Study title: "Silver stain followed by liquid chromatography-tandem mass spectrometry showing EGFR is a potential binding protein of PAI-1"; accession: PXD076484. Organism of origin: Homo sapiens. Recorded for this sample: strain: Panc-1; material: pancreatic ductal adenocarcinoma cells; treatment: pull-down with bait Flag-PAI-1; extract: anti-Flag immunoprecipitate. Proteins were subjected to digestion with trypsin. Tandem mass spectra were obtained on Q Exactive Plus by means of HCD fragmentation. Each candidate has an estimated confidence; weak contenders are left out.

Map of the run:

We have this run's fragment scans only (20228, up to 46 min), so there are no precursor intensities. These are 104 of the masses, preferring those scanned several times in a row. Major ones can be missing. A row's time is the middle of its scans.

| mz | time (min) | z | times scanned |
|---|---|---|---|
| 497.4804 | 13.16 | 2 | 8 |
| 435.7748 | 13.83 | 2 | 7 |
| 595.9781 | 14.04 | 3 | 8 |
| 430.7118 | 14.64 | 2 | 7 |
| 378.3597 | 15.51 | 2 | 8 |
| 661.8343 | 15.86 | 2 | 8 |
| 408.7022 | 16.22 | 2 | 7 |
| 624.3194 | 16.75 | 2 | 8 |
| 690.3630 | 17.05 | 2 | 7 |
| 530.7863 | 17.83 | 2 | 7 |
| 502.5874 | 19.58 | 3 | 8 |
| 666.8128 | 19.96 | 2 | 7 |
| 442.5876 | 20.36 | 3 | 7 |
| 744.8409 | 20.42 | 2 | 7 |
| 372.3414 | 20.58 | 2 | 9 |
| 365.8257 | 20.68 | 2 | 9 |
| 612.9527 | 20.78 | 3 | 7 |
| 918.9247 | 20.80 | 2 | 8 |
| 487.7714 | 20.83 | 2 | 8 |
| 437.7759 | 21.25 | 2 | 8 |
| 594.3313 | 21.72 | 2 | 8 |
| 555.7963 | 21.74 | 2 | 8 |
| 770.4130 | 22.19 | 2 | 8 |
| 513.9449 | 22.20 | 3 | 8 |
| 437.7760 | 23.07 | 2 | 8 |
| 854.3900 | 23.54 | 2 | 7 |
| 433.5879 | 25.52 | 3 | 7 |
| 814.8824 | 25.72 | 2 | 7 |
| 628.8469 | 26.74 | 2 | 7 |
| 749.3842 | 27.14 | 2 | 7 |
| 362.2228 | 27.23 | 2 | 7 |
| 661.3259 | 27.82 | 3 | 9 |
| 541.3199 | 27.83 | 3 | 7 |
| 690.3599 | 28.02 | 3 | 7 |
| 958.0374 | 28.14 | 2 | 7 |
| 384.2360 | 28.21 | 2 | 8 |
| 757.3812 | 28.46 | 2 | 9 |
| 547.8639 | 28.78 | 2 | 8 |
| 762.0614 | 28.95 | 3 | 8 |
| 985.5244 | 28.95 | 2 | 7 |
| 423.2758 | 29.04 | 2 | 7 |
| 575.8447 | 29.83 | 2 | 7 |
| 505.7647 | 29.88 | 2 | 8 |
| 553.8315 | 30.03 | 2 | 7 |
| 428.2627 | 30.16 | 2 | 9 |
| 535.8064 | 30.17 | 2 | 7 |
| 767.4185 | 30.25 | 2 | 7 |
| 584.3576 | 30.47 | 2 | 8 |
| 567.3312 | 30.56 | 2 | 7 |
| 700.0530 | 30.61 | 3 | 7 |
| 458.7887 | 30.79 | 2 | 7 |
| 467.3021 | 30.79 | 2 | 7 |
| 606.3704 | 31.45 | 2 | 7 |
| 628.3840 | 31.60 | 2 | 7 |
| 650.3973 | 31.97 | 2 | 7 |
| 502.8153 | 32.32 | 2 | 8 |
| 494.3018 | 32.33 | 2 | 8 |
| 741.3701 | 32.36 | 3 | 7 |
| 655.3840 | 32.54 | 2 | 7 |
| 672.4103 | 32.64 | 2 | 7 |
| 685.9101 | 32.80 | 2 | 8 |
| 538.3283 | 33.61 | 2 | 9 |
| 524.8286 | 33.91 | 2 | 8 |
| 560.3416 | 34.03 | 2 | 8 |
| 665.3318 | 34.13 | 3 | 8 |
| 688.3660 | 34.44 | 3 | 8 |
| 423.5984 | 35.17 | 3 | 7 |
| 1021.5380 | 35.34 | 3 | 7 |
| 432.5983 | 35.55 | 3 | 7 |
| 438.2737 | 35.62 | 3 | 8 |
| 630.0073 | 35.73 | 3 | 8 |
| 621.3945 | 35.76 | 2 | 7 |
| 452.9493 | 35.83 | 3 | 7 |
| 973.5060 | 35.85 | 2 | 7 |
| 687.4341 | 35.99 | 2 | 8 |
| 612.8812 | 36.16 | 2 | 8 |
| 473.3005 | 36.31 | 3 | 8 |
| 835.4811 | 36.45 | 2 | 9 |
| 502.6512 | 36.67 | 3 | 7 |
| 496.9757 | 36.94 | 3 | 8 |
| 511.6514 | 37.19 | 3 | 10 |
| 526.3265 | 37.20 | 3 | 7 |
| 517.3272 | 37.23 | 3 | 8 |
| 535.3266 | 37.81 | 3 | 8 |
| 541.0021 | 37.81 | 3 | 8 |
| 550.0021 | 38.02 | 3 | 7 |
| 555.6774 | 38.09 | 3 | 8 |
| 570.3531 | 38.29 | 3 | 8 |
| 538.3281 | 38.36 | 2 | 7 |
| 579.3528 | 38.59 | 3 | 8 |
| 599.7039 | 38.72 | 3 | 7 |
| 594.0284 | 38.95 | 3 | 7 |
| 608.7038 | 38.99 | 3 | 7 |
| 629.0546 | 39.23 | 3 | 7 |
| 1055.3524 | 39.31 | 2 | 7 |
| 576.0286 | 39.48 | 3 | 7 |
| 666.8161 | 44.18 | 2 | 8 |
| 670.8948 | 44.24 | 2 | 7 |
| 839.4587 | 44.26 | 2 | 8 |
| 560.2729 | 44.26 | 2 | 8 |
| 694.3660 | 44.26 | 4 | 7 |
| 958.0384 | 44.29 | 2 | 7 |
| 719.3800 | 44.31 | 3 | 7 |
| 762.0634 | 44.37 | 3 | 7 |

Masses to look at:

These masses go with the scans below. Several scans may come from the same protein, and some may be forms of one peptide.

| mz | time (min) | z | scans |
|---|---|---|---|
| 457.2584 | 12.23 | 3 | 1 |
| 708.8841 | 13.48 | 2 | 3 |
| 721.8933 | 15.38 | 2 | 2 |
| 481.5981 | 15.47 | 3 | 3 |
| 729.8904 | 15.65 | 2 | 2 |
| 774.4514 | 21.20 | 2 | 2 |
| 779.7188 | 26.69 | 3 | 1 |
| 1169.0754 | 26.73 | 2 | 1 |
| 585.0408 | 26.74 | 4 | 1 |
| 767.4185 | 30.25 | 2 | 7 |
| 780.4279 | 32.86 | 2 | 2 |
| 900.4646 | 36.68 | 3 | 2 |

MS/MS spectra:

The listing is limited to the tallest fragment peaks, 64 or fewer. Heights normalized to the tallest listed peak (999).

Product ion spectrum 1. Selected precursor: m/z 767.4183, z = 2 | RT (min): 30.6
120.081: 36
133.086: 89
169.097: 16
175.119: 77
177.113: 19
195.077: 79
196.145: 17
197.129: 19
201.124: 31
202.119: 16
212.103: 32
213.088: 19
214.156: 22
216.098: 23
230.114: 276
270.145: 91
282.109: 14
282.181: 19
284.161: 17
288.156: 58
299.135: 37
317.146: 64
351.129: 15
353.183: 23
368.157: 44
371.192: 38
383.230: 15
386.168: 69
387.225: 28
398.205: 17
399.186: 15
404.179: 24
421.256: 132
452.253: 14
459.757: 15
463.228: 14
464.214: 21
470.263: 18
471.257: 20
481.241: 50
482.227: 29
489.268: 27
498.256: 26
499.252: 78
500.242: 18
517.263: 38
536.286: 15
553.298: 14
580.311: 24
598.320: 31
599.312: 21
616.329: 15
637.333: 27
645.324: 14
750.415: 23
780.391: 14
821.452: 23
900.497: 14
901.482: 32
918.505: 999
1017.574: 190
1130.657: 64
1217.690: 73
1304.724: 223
Sequence: TQSSLVPALTDFVR
Reliability: secure
From: Protein CutA (CUTA, O60888)
Peak labels: y1 = 175.12, y3 = 421.26, y4 = 536.29, y5 = 637.33, y6 = 750.42, y7 = 821.45, y8 = 918.51, y8^2 = 459.76, y9 = 1017.57, y10 = 1130.66, y11 = 1217.69, y12 = 1304.72, b2 = 230.11, b3 = 317.15, b4 = 404.18, b5 = 517.26, b6 = 616.33, y8-H2O = 900.50, y8-NH3 = 901.48, b2-H2O = 212.10, b2-NH3 = 213.09, b3-H2O = 299.14, b4-H2O = 386.17, b5-H2O = 499.25, b6-H2O = 598.32, a2 = 202.12, a5 = 489.27, internal PA = 169.10, internal VP = 197.13, internal SL = 201.12, internal QS = 216.10, internal SSL-H2O = 270.15, internal PAL = 282.18, internal SSL = 288.16, internal PALT = 383.23, internal SSLV = 387.23, internal PALTD = 498.26, internal PALTDF = 645.32, immonium F = 120.08

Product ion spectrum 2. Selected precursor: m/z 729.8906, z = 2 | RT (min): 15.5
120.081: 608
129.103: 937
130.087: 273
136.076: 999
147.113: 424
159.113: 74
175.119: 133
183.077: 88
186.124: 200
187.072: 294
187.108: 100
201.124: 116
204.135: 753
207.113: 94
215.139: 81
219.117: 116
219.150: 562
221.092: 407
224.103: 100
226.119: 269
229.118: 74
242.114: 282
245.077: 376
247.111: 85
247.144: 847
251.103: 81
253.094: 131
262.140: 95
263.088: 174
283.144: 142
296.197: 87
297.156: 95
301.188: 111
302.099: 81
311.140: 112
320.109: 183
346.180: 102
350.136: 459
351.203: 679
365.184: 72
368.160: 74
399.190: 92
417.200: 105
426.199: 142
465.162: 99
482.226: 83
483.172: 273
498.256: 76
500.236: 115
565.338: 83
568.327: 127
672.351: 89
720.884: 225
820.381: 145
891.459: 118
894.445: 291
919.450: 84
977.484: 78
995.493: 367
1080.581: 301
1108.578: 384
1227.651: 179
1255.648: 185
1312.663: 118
Sequence: (ac)-AQVARPGGDTIFGK
Reliability: favoured
From: Adenosine 5'-monophosphoramidase HINT1 (HINT1, P49773), if the peptide is right
Peak labels: y1 = 147.11, y2 = 204.14, y3 = 351.20, y5 = 565.34, y9 = 891.46, b2 = 242.11, b5 = 568.33, b9 = 894.45, b10 = 995.49, b11 = 1108.58, b12 = 1255.65, b13 = 1312.66, y1-H2O = 129.10, y1-NH3 = 130.09, y2-H2O = 186.12, y2-NH3 = 187.11, b2-H2O = 224.10, b10-H2O = 977.48, a11 = 1080.58, a12 = 1227.65, precursor-H2O^2 = 720.88, immonium F = 120.08

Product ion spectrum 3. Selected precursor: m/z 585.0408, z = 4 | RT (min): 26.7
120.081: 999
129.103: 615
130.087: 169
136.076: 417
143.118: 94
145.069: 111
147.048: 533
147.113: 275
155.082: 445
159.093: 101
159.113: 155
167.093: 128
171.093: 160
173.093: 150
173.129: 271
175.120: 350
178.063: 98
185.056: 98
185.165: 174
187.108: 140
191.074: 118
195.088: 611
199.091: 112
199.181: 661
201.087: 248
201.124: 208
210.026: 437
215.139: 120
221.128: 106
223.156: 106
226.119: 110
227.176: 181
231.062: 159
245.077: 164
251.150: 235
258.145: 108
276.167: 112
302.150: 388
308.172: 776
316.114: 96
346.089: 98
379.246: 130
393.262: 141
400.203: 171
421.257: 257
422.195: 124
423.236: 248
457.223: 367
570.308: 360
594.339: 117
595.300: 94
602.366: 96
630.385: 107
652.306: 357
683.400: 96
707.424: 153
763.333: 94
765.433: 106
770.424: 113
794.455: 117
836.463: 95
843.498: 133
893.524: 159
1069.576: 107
Sequence: KHISQISVAEDDDESLLGHLM
Reliability: probable
From: Adenosine 5'-monophosphoramidase HINT1 (HINT1, P49773)
Peak labels: y3 = 400.20, y4 = 457.22, y5 = 570.31, y6 = 683.40, y7 = 770.42, b3 = 379.25, b5 = 594.34, b6 = 707.42, b7 = 794.46, b8 = 893.52

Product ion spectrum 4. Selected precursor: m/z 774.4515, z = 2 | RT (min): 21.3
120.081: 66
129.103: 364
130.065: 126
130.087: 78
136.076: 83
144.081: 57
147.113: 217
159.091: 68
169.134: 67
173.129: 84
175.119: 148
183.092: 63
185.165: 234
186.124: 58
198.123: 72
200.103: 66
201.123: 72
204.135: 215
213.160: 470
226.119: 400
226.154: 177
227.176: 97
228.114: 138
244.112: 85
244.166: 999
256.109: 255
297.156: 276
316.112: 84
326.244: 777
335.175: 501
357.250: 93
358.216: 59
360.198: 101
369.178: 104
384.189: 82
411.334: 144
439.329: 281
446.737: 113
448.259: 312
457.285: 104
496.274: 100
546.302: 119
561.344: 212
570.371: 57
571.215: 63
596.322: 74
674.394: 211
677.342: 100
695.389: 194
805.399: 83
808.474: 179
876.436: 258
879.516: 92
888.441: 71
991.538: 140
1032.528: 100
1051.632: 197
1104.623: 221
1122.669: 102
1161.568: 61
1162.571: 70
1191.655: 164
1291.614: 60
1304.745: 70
Sequence: ISPQAPTHFLVIPK
Reliability: probable
From: Adenosine 5'-monophosphoramidase HINT1 (HINT1, P49773)
Peak labels: y1 = 147.11, y2 = 244.17, y3 = 357.25, y9 = 1051.63, y10 = 1122.67, y12^2 = 674.39, b2 = 201.12, b11 = 1191.66, b12 = 1304.75, y1-H2O = 129.10, y1-NH3 = 130.09, y2-H2O = 226.15, a2 = 173.13, internal PQA = 297.16, internal LVI = 326.24, internal SPQA = 384.19, internal PTHFL = 596.32, internal PTHFLV = 695.39, immonium F = 120.08

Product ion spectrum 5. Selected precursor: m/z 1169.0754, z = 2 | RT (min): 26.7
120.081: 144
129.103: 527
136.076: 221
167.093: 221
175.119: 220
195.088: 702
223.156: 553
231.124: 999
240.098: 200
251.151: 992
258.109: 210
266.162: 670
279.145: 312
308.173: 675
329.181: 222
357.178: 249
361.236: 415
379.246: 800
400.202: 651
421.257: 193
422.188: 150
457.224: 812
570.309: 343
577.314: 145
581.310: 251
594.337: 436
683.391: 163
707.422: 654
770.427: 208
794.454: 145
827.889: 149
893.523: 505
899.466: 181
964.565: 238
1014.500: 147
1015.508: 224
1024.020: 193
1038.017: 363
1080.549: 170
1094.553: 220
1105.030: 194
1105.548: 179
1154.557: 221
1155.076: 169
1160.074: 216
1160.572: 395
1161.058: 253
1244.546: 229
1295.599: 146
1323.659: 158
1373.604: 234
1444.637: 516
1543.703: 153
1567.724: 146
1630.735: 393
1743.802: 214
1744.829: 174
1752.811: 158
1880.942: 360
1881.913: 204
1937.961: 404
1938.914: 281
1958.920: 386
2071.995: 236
The same neutral mass as scan 3, at another charge and at about the same time. Recurring here: that scan's b6, b7, b8, y3, y4, y5, y6 and y7.
Sequence: KHISQISVAEDDDESLLGHLM
Reliability: secure
From: Adenosine 5'-monophosphoramidase HINT1 (HINT1, P49773)
Peak labels: y3 = 400.20, y4 = 457.22, y5 = 570.31, y6 = 683.39, y7 = 770.43, y8 = 899.47, y9 = 1014.50, y11 = 1244.55, y12 = 1373.60, y13 = 1444.64, y14 = 1543.70, y15 = 1630.74, y16 = 1743.80, y18 = 1958.92, y19 = 2072.00, y20^2 = 1105.03, b2 = 266.16, b3 = 379.25, b5 = 594.34, b6 = 707.42, b7 = 794.45, b8 = 893.52, b9 = 964.57, b12 = 1323.66, b14 = 1567.72, b15^2 = 827.89, b17 = 1880.94, b18 = 1937.96, b19^2 = 1038.02, b20^2 = 1094.55, b3-H2O = 361.24, b5-NH3 = 577.31, precursor-H2O^2 = 1160.07, precursor-NH3^2 = 1160.57, internal GH-CO = 167.09, internal GH = 195.09, internal HI-CO = 223.16, internal HI = 251.15, internal LGH = 308.17, internal ISQ = 329.18, internal LLGH = 421.26

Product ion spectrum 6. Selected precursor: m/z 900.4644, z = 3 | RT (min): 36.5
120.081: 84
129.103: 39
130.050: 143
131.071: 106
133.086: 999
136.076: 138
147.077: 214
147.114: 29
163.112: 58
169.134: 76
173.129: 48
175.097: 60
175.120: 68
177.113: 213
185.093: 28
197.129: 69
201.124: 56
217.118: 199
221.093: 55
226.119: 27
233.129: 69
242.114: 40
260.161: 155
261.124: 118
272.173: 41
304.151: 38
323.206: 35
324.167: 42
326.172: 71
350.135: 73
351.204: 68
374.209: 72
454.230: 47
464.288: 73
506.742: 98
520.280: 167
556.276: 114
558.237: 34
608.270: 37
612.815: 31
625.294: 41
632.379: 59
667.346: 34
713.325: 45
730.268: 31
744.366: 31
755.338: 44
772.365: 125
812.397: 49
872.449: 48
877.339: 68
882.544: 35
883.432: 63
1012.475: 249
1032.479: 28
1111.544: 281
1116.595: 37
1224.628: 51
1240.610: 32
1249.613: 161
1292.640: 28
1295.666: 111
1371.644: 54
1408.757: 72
Sequence: SVHPYEVAEVIALPVEQGNFPYLQ
Reliability: secure
From: Protein CutA (CUTA, O60888)
Peak labels: y1 = 147.08, y2 = 260.16, y4 = 520.28, y5 = 667.35, b3 = 324.17, b6 = 713.33, b7 = 812.40, b8 = 883.43, b9 = 1012.48, b9^2 = 506.74, b10 = 1111.54, b10^2 = 556.28, b11 = 1224.63, b11^2 = 612.82, b12 = 1295.67, b13 = 1408.76, y1-NH3 = 130.05, internal PVE = 326.17, internal PYL = 374.21, internal PVEQ = 454.23, internal PVEQGN = 625.29, immonium F = 120.08, immonium Y = 136.08

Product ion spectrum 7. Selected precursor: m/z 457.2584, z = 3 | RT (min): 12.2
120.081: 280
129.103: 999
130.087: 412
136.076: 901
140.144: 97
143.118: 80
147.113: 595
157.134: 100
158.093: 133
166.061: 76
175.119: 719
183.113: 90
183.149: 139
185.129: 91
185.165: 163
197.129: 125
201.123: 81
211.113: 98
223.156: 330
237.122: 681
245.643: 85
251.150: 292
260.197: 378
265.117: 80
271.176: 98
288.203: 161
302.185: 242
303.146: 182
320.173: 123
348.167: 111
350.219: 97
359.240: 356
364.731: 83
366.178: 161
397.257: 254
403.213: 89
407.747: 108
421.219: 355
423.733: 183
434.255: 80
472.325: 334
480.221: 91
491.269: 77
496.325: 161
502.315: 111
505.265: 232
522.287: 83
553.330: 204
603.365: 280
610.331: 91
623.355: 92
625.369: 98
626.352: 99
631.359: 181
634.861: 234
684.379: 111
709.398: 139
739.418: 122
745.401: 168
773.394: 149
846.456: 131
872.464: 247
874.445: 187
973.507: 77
Sequence: not identified

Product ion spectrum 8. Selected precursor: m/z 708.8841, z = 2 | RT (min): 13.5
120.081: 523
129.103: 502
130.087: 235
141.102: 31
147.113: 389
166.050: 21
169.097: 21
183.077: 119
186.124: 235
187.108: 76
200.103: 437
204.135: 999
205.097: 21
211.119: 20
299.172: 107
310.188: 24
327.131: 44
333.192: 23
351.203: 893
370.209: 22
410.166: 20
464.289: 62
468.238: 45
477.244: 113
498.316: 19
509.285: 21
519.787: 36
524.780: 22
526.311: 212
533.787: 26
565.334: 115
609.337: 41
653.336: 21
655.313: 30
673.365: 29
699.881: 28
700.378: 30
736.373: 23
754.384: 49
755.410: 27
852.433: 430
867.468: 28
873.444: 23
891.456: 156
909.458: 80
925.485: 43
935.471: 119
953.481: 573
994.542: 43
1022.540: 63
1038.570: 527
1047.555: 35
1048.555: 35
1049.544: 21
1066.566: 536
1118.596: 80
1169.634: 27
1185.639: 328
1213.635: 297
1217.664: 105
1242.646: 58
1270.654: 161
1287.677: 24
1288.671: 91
Sequence: AQVARPGGDTIFGK
Reliability: secure
From: Adenosine 5'-monophosphoramidase HINT1 (HINT1, P49773)
Peak labels: y1 = 147.11, y2 = 204.14, y3 = 351.20, y4 = 464.29, y5 = 565.33, y9 = 891.46, y10 = 1047.56, y11 = 1118.60, y12 = 1217.66, y12^2 = 609.34, y13^2 = 673.37, b2 = 200.10, b3 = 299.17, b4 = 370.21, b5 = 526.31, b9 = 852.43, b10 = 953.48, b10^2 = 477.24, b11 = 1066.57, b11^2 = 533.79, b12 = 1213.64, b13 = 1270.65, y1-H2O = 129.10, y1-NH3 = 130.09, y2-H2O = 186.12, y2-NH3 = 187.11, y3-H2O = 333.19, y9-H2O = 873.44, b2-NH3 = 183.08, b5-NH3 = 509.29, b10-H2O = 935.47, b10-H2O^2 = 468.24, b11-H2O = 1048.56, b11-NH3 = 1049.54, b11-H2O^2 = 524.78, a5 = 498.32, a10 = 925.49, a11 = 1038.57, a12 = 1185.64, precursor-H2O^2 = 699.88, precursor-NH3^2 = 700.38, internal FG = 205.10, internal PGGD = 327.13, immonium F = 120.08

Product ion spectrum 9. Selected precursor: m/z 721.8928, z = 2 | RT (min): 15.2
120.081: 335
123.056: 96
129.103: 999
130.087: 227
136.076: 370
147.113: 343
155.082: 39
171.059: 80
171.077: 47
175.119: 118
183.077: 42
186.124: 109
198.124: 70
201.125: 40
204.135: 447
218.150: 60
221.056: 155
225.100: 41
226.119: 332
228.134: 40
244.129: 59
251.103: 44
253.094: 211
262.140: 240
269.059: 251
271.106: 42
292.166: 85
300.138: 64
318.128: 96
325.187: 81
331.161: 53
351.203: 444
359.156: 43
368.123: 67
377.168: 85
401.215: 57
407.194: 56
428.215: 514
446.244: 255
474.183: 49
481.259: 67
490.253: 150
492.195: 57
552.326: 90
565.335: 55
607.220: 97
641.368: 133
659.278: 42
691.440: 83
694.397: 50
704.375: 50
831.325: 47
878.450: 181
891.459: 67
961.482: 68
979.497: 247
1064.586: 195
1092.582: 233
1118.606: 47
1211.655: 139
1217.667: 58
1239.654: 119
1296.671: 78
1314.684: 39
Compared with scan 8, this peptide measures about 26.02 Da heavier. Shared peaks include that scan's y1, y2, y3, y5, y9, y11 and y12. Shifted by that mass: scan 8's b2 to 226.12, b3 to 325.19, b5 to 552.33, b9 to 878.45, b10 to 979.50.
Sequence: (+26)-AQVARPGGDTIFGK
Reliability: favoured
From: Adenosine 5'-monophosphoramidase HINT1 (HINT1, P49773), if the peptide is right
Peak labels: y1 = 147.11, y2 = 204.14, y3 = 351.20, y5 = 565.34, y9 = 891.46, y11 = 1118.61, y12 = 1217.67, b2 = 226.12, b3 = 325.19, b5 = 552.33, b9 = 878.45, b10 = 979.50, b10^2 = 490.25, b11 = 1092.58, b12 = 1239.65, b13 = 1296.67, y1-H2O = 129.10, y1-NH3 = 130.09, y2-H2O = 186.12, b10-H2O = 961.48, a2 = 198.12, a11 = 1064.59, a12 = 1211.66, immonium F = 120.08

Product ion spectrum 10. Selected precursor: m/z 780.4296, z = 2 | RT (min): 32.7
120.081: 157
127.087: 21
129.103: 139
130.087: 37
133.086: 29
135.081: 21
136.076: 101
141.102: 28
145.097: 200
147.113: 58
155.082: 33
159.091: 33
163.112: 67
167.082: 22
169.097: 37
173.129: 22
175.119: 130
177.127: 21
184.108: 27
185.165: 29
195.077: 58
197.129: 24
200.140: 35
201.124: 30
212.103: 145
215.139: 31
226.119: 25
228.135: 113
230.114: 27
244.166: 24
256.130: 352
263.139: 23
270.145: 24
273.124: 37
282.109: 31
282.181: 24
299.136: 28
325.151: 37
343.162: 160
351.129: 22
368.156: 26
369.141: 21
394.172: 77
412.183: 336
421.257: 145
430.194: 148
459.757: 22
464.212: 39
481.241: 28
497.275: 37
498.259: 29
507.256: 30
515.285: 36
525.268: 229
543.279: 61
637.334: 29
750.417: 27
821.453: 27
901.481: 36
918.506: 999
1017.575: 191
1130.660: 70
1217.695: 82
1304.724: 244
Compared with scan 1, this peptide measures about 26.02 Da heavier. Recurring here: scan 1's y6, y7, y8, y8^2, y9, y10, y11 and y12. Shifted by that mass: that scan's b2 to 256.13, b3 to 343.16, b4 to 430.19, b5 to 543.28.
Sequence: (+26)-TQSSLVPALTDFVR
Reliability: probable
From: Protein CutA (CUTA, O60888)
Peak labels: y1 = 175.12, y3 = 421.26, y5 = 637.33, y6 = 750.42, y7 = 821.45, y8 = 918.51, y8^2 = 459.76, y9 = 1017.58, y10 = 1130.66, y11 = 1217.70, y12 = 1304.72, b2 = 256.13, b3 = 343.16, b4 = 430.19, b5 = 543.28, y8-NH3 = 901.48, b3-H2O = 325.15, b4-H2O = 412.18, b5-H2O = 525.27, a2 = 228.14, a5 = 515.29, internal PA-CO = 141.10, internal PA = 169.10, internal SL-CO = 173.13, internal VP = 197.13, internal SL = 201.12, internal LT = 215.14, internal PAL = 282.18, internal PALTD = 498.26, immonium F = 120.08

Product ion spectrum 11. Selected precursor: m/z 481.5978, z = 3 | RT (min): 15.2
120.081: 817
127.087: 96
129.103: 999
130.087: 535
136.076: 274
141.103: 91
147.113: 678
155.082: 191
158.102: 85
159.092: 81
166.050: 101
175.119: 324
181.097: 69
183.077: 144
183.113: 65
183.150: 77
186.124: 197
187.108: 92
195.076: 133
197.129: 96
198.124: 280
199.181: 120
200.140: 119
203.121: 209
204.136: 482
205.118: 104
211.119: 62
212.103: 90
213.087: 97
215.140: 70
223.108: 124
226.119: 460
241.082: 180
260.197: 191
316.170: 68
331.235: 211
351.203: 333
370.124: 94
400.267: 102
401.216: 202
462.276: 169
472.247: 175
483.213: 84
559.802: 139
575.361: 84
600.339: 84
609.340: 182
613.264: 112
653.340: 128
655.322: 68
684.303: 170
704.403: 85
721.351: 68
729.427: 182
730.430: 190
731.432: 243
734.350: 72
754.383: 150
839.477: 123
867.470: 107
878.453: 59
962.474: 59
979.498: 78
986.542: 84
Against scan 8, this peptide measures about 26.02 Da heavier. Recurring here: that scan's y1, y2, y3 and y12^2. Shifted by that mass: scan 8's b2 to 226.12, b9 to 878.45, b10 to 979.50.
Sequence: (+26)-AQVARPGGDTIFGK
Reliability: probable
From: Adenosine 5'-monophosphoramidase HINT1 (HINT1, P49773)
Peak labels: y1 = 147.11, y2 = 204.14, y3 = 351.20, y11^2 = 559.80, y12^2 = 609.34, b2 = 226.12, b9 = 878.45, b10 = 979.50, y1-H2O = 129.10, y1-NH3 = 130.09, y2-H2O = 186.12, y2-NH3 = 187.11, b10-NH3 = 962.47, a2 = 198.12, internal PGG = 212.10, immonium F = 120.08

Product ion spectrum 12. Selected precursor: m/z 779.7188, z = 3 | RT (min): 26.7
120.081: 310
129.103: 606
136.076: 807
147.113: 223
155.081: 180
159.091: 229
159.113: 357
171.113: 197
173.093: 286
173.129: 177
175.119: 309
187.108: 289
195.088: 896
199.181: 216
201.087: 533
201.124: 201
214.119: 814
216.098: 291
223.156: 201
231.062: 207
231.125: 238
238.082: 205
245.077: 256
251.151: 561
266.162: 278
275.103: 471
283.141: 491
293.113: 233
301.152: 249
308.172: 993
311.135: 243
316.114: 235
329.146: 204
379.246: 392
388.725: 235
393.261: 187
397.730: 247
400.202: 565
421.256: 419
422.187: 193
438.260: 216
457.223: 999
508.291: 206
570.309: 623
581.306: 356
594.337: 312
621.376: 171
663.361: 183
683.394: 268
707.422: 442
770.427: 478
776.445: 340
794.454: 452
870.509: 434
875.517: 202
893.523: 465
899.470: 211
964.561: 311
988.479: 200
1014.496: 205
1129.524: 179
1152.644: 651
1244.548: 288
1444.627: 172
The same neutral mass as scan 3, at another charge and at about the same time. Recurring here: scan 3's b6, b7, b8, y3, y4, y5, y6 and y7.
Sequence: KHISQISVAEDDDESLLGHLM
Reliability: secure
From: Adenosine 5'-monophosphoramidase HINT1 (HINT1, P49773)
Peak labels: y3 = 400.20, y4 = 457.22, y5 = 570.31, y6 = 683.39, y7 = 770.43, y8 = 899.47, y9 = 1014.50, y10 = 1129.52, y11 = 1244.55, y13 = 1444.63, b2 = 266.16, b3 = 379.25, b5 = 594.34, b6 = 707.42, b7 = 794.45, b7^2 = 397.73, b8 = 893.52, b9 = 964.56, b7-H2O = 776.45, b7-H2O^2 = 388.73, b8-H2O = 875.52, b8-H2O^2 = 438.26, internal LGH = 308.17, internal AED = 316.11, internal LLGH = 421.26

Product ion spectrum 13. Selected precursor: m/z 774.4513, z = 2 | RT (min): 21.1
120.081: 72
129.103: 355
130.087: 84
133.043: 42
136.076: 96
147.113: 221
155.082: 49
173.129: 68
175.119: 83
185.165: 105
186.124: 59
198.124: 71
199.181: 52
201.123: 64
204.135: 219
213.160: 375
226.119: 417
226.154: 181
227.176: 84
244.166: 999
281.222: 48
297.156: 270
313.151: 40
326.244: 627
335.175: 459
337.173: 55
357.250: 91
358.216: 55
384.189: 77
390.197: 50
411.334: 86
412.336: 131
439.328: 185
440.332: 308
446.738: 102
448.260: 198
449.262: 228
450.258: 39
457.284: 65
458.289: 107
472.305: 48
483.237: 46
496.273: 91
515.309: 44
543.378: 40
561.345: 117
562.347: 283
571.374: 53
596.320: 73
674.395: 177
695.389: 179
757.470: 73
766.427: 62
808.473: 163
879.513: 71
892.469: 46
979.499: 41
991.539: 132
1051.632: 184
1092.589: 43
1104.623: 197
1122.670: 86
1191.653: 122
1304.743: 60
The same precursor as scan 4 and at about the same time. Shared peaks include scan 4's b11, b12, y1, y2, y3, y9, y10 and y12^2.
Sequence: ISPQAPTHFLVIPK
Reliability: secure
From: Adenosine 5'-monophosphoramidase HINT1 (HINT1, P49773)
Peak labels: y1 = 147.11, y2 = 244.17, y3 = 357.25, y9 = 1051.63, y10 = 1122.67, y12^2 = 674.40, b2 = 201.12, b9 = 979.50, b10 = 1092.59, b11 = 1191.65, b12 = 1304.74, y1-H2O = 129.10, y1-NH3 = 130.09, y2-H2O = 226.15, a2 = 173.13, internal PQA = 297.16, internal SPQ = 313.15, internal LVI = 326.24, internal SPQA = 384.19, internal PTHF = 483.24, internal PTHFL = 596.32, internal PTHFLV = 695.39, immonium F = 120.08

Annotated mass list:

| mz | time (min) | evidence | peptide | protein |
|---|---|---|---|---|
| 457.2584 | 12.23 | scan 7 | unassigned | - |
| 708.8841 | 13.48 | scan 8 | AQVARPGGDTIFGK | HINT1 |
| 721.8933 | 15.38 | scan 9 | (+26)-AQVARPGGDTIFGK (uncertain) | HINT1, if the peptide is right |
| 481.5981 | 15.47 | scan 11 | (+26)-AQVARPGGDTIFGK | HINT1 |
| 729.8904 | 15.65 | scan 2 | (ac)-AQVARPGGDTIFGK (uncertain) | HINT1, if the peptide is right |
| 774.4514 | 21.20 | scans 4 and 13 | ISPQAPTHFLVIPK | HINT1 |
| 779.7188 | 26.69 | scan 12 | KHISQISVAEDDDESLLGHLM | HINT1 |
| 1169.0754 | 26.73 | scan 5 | KHISQISVAEDDDESLLGHLM | HINT1 |
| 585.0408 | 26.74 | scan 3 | KHISQISVAEDDDESLLGHLM | HINT1 |
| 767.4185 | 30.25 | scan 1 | TQSSLVPALTDFVR | CUTA |
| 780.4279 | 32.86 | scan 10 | (+26)-TQSSLVPALTDFVR | CUTA |
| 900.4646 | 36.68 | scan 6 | SVHPYEVAEVIALPVEQGNFPYLQ | CUTA |

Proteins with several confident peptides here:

- Scans 1, 6 and 10: 2 peptides of Protein CutA (CUTA, O60888). These scans cover residues 125-162 of its 179 residues.
- Scans 3, 4, 5, 8, 11, 12 and 13: 3 peptides of Adenosine 5'-monophosphoramidase HINT1 (HINT1, P49773). These scans cover residues 8-21 and 44-78 of its 126 residues. Scans 2 and 9 may belong here too.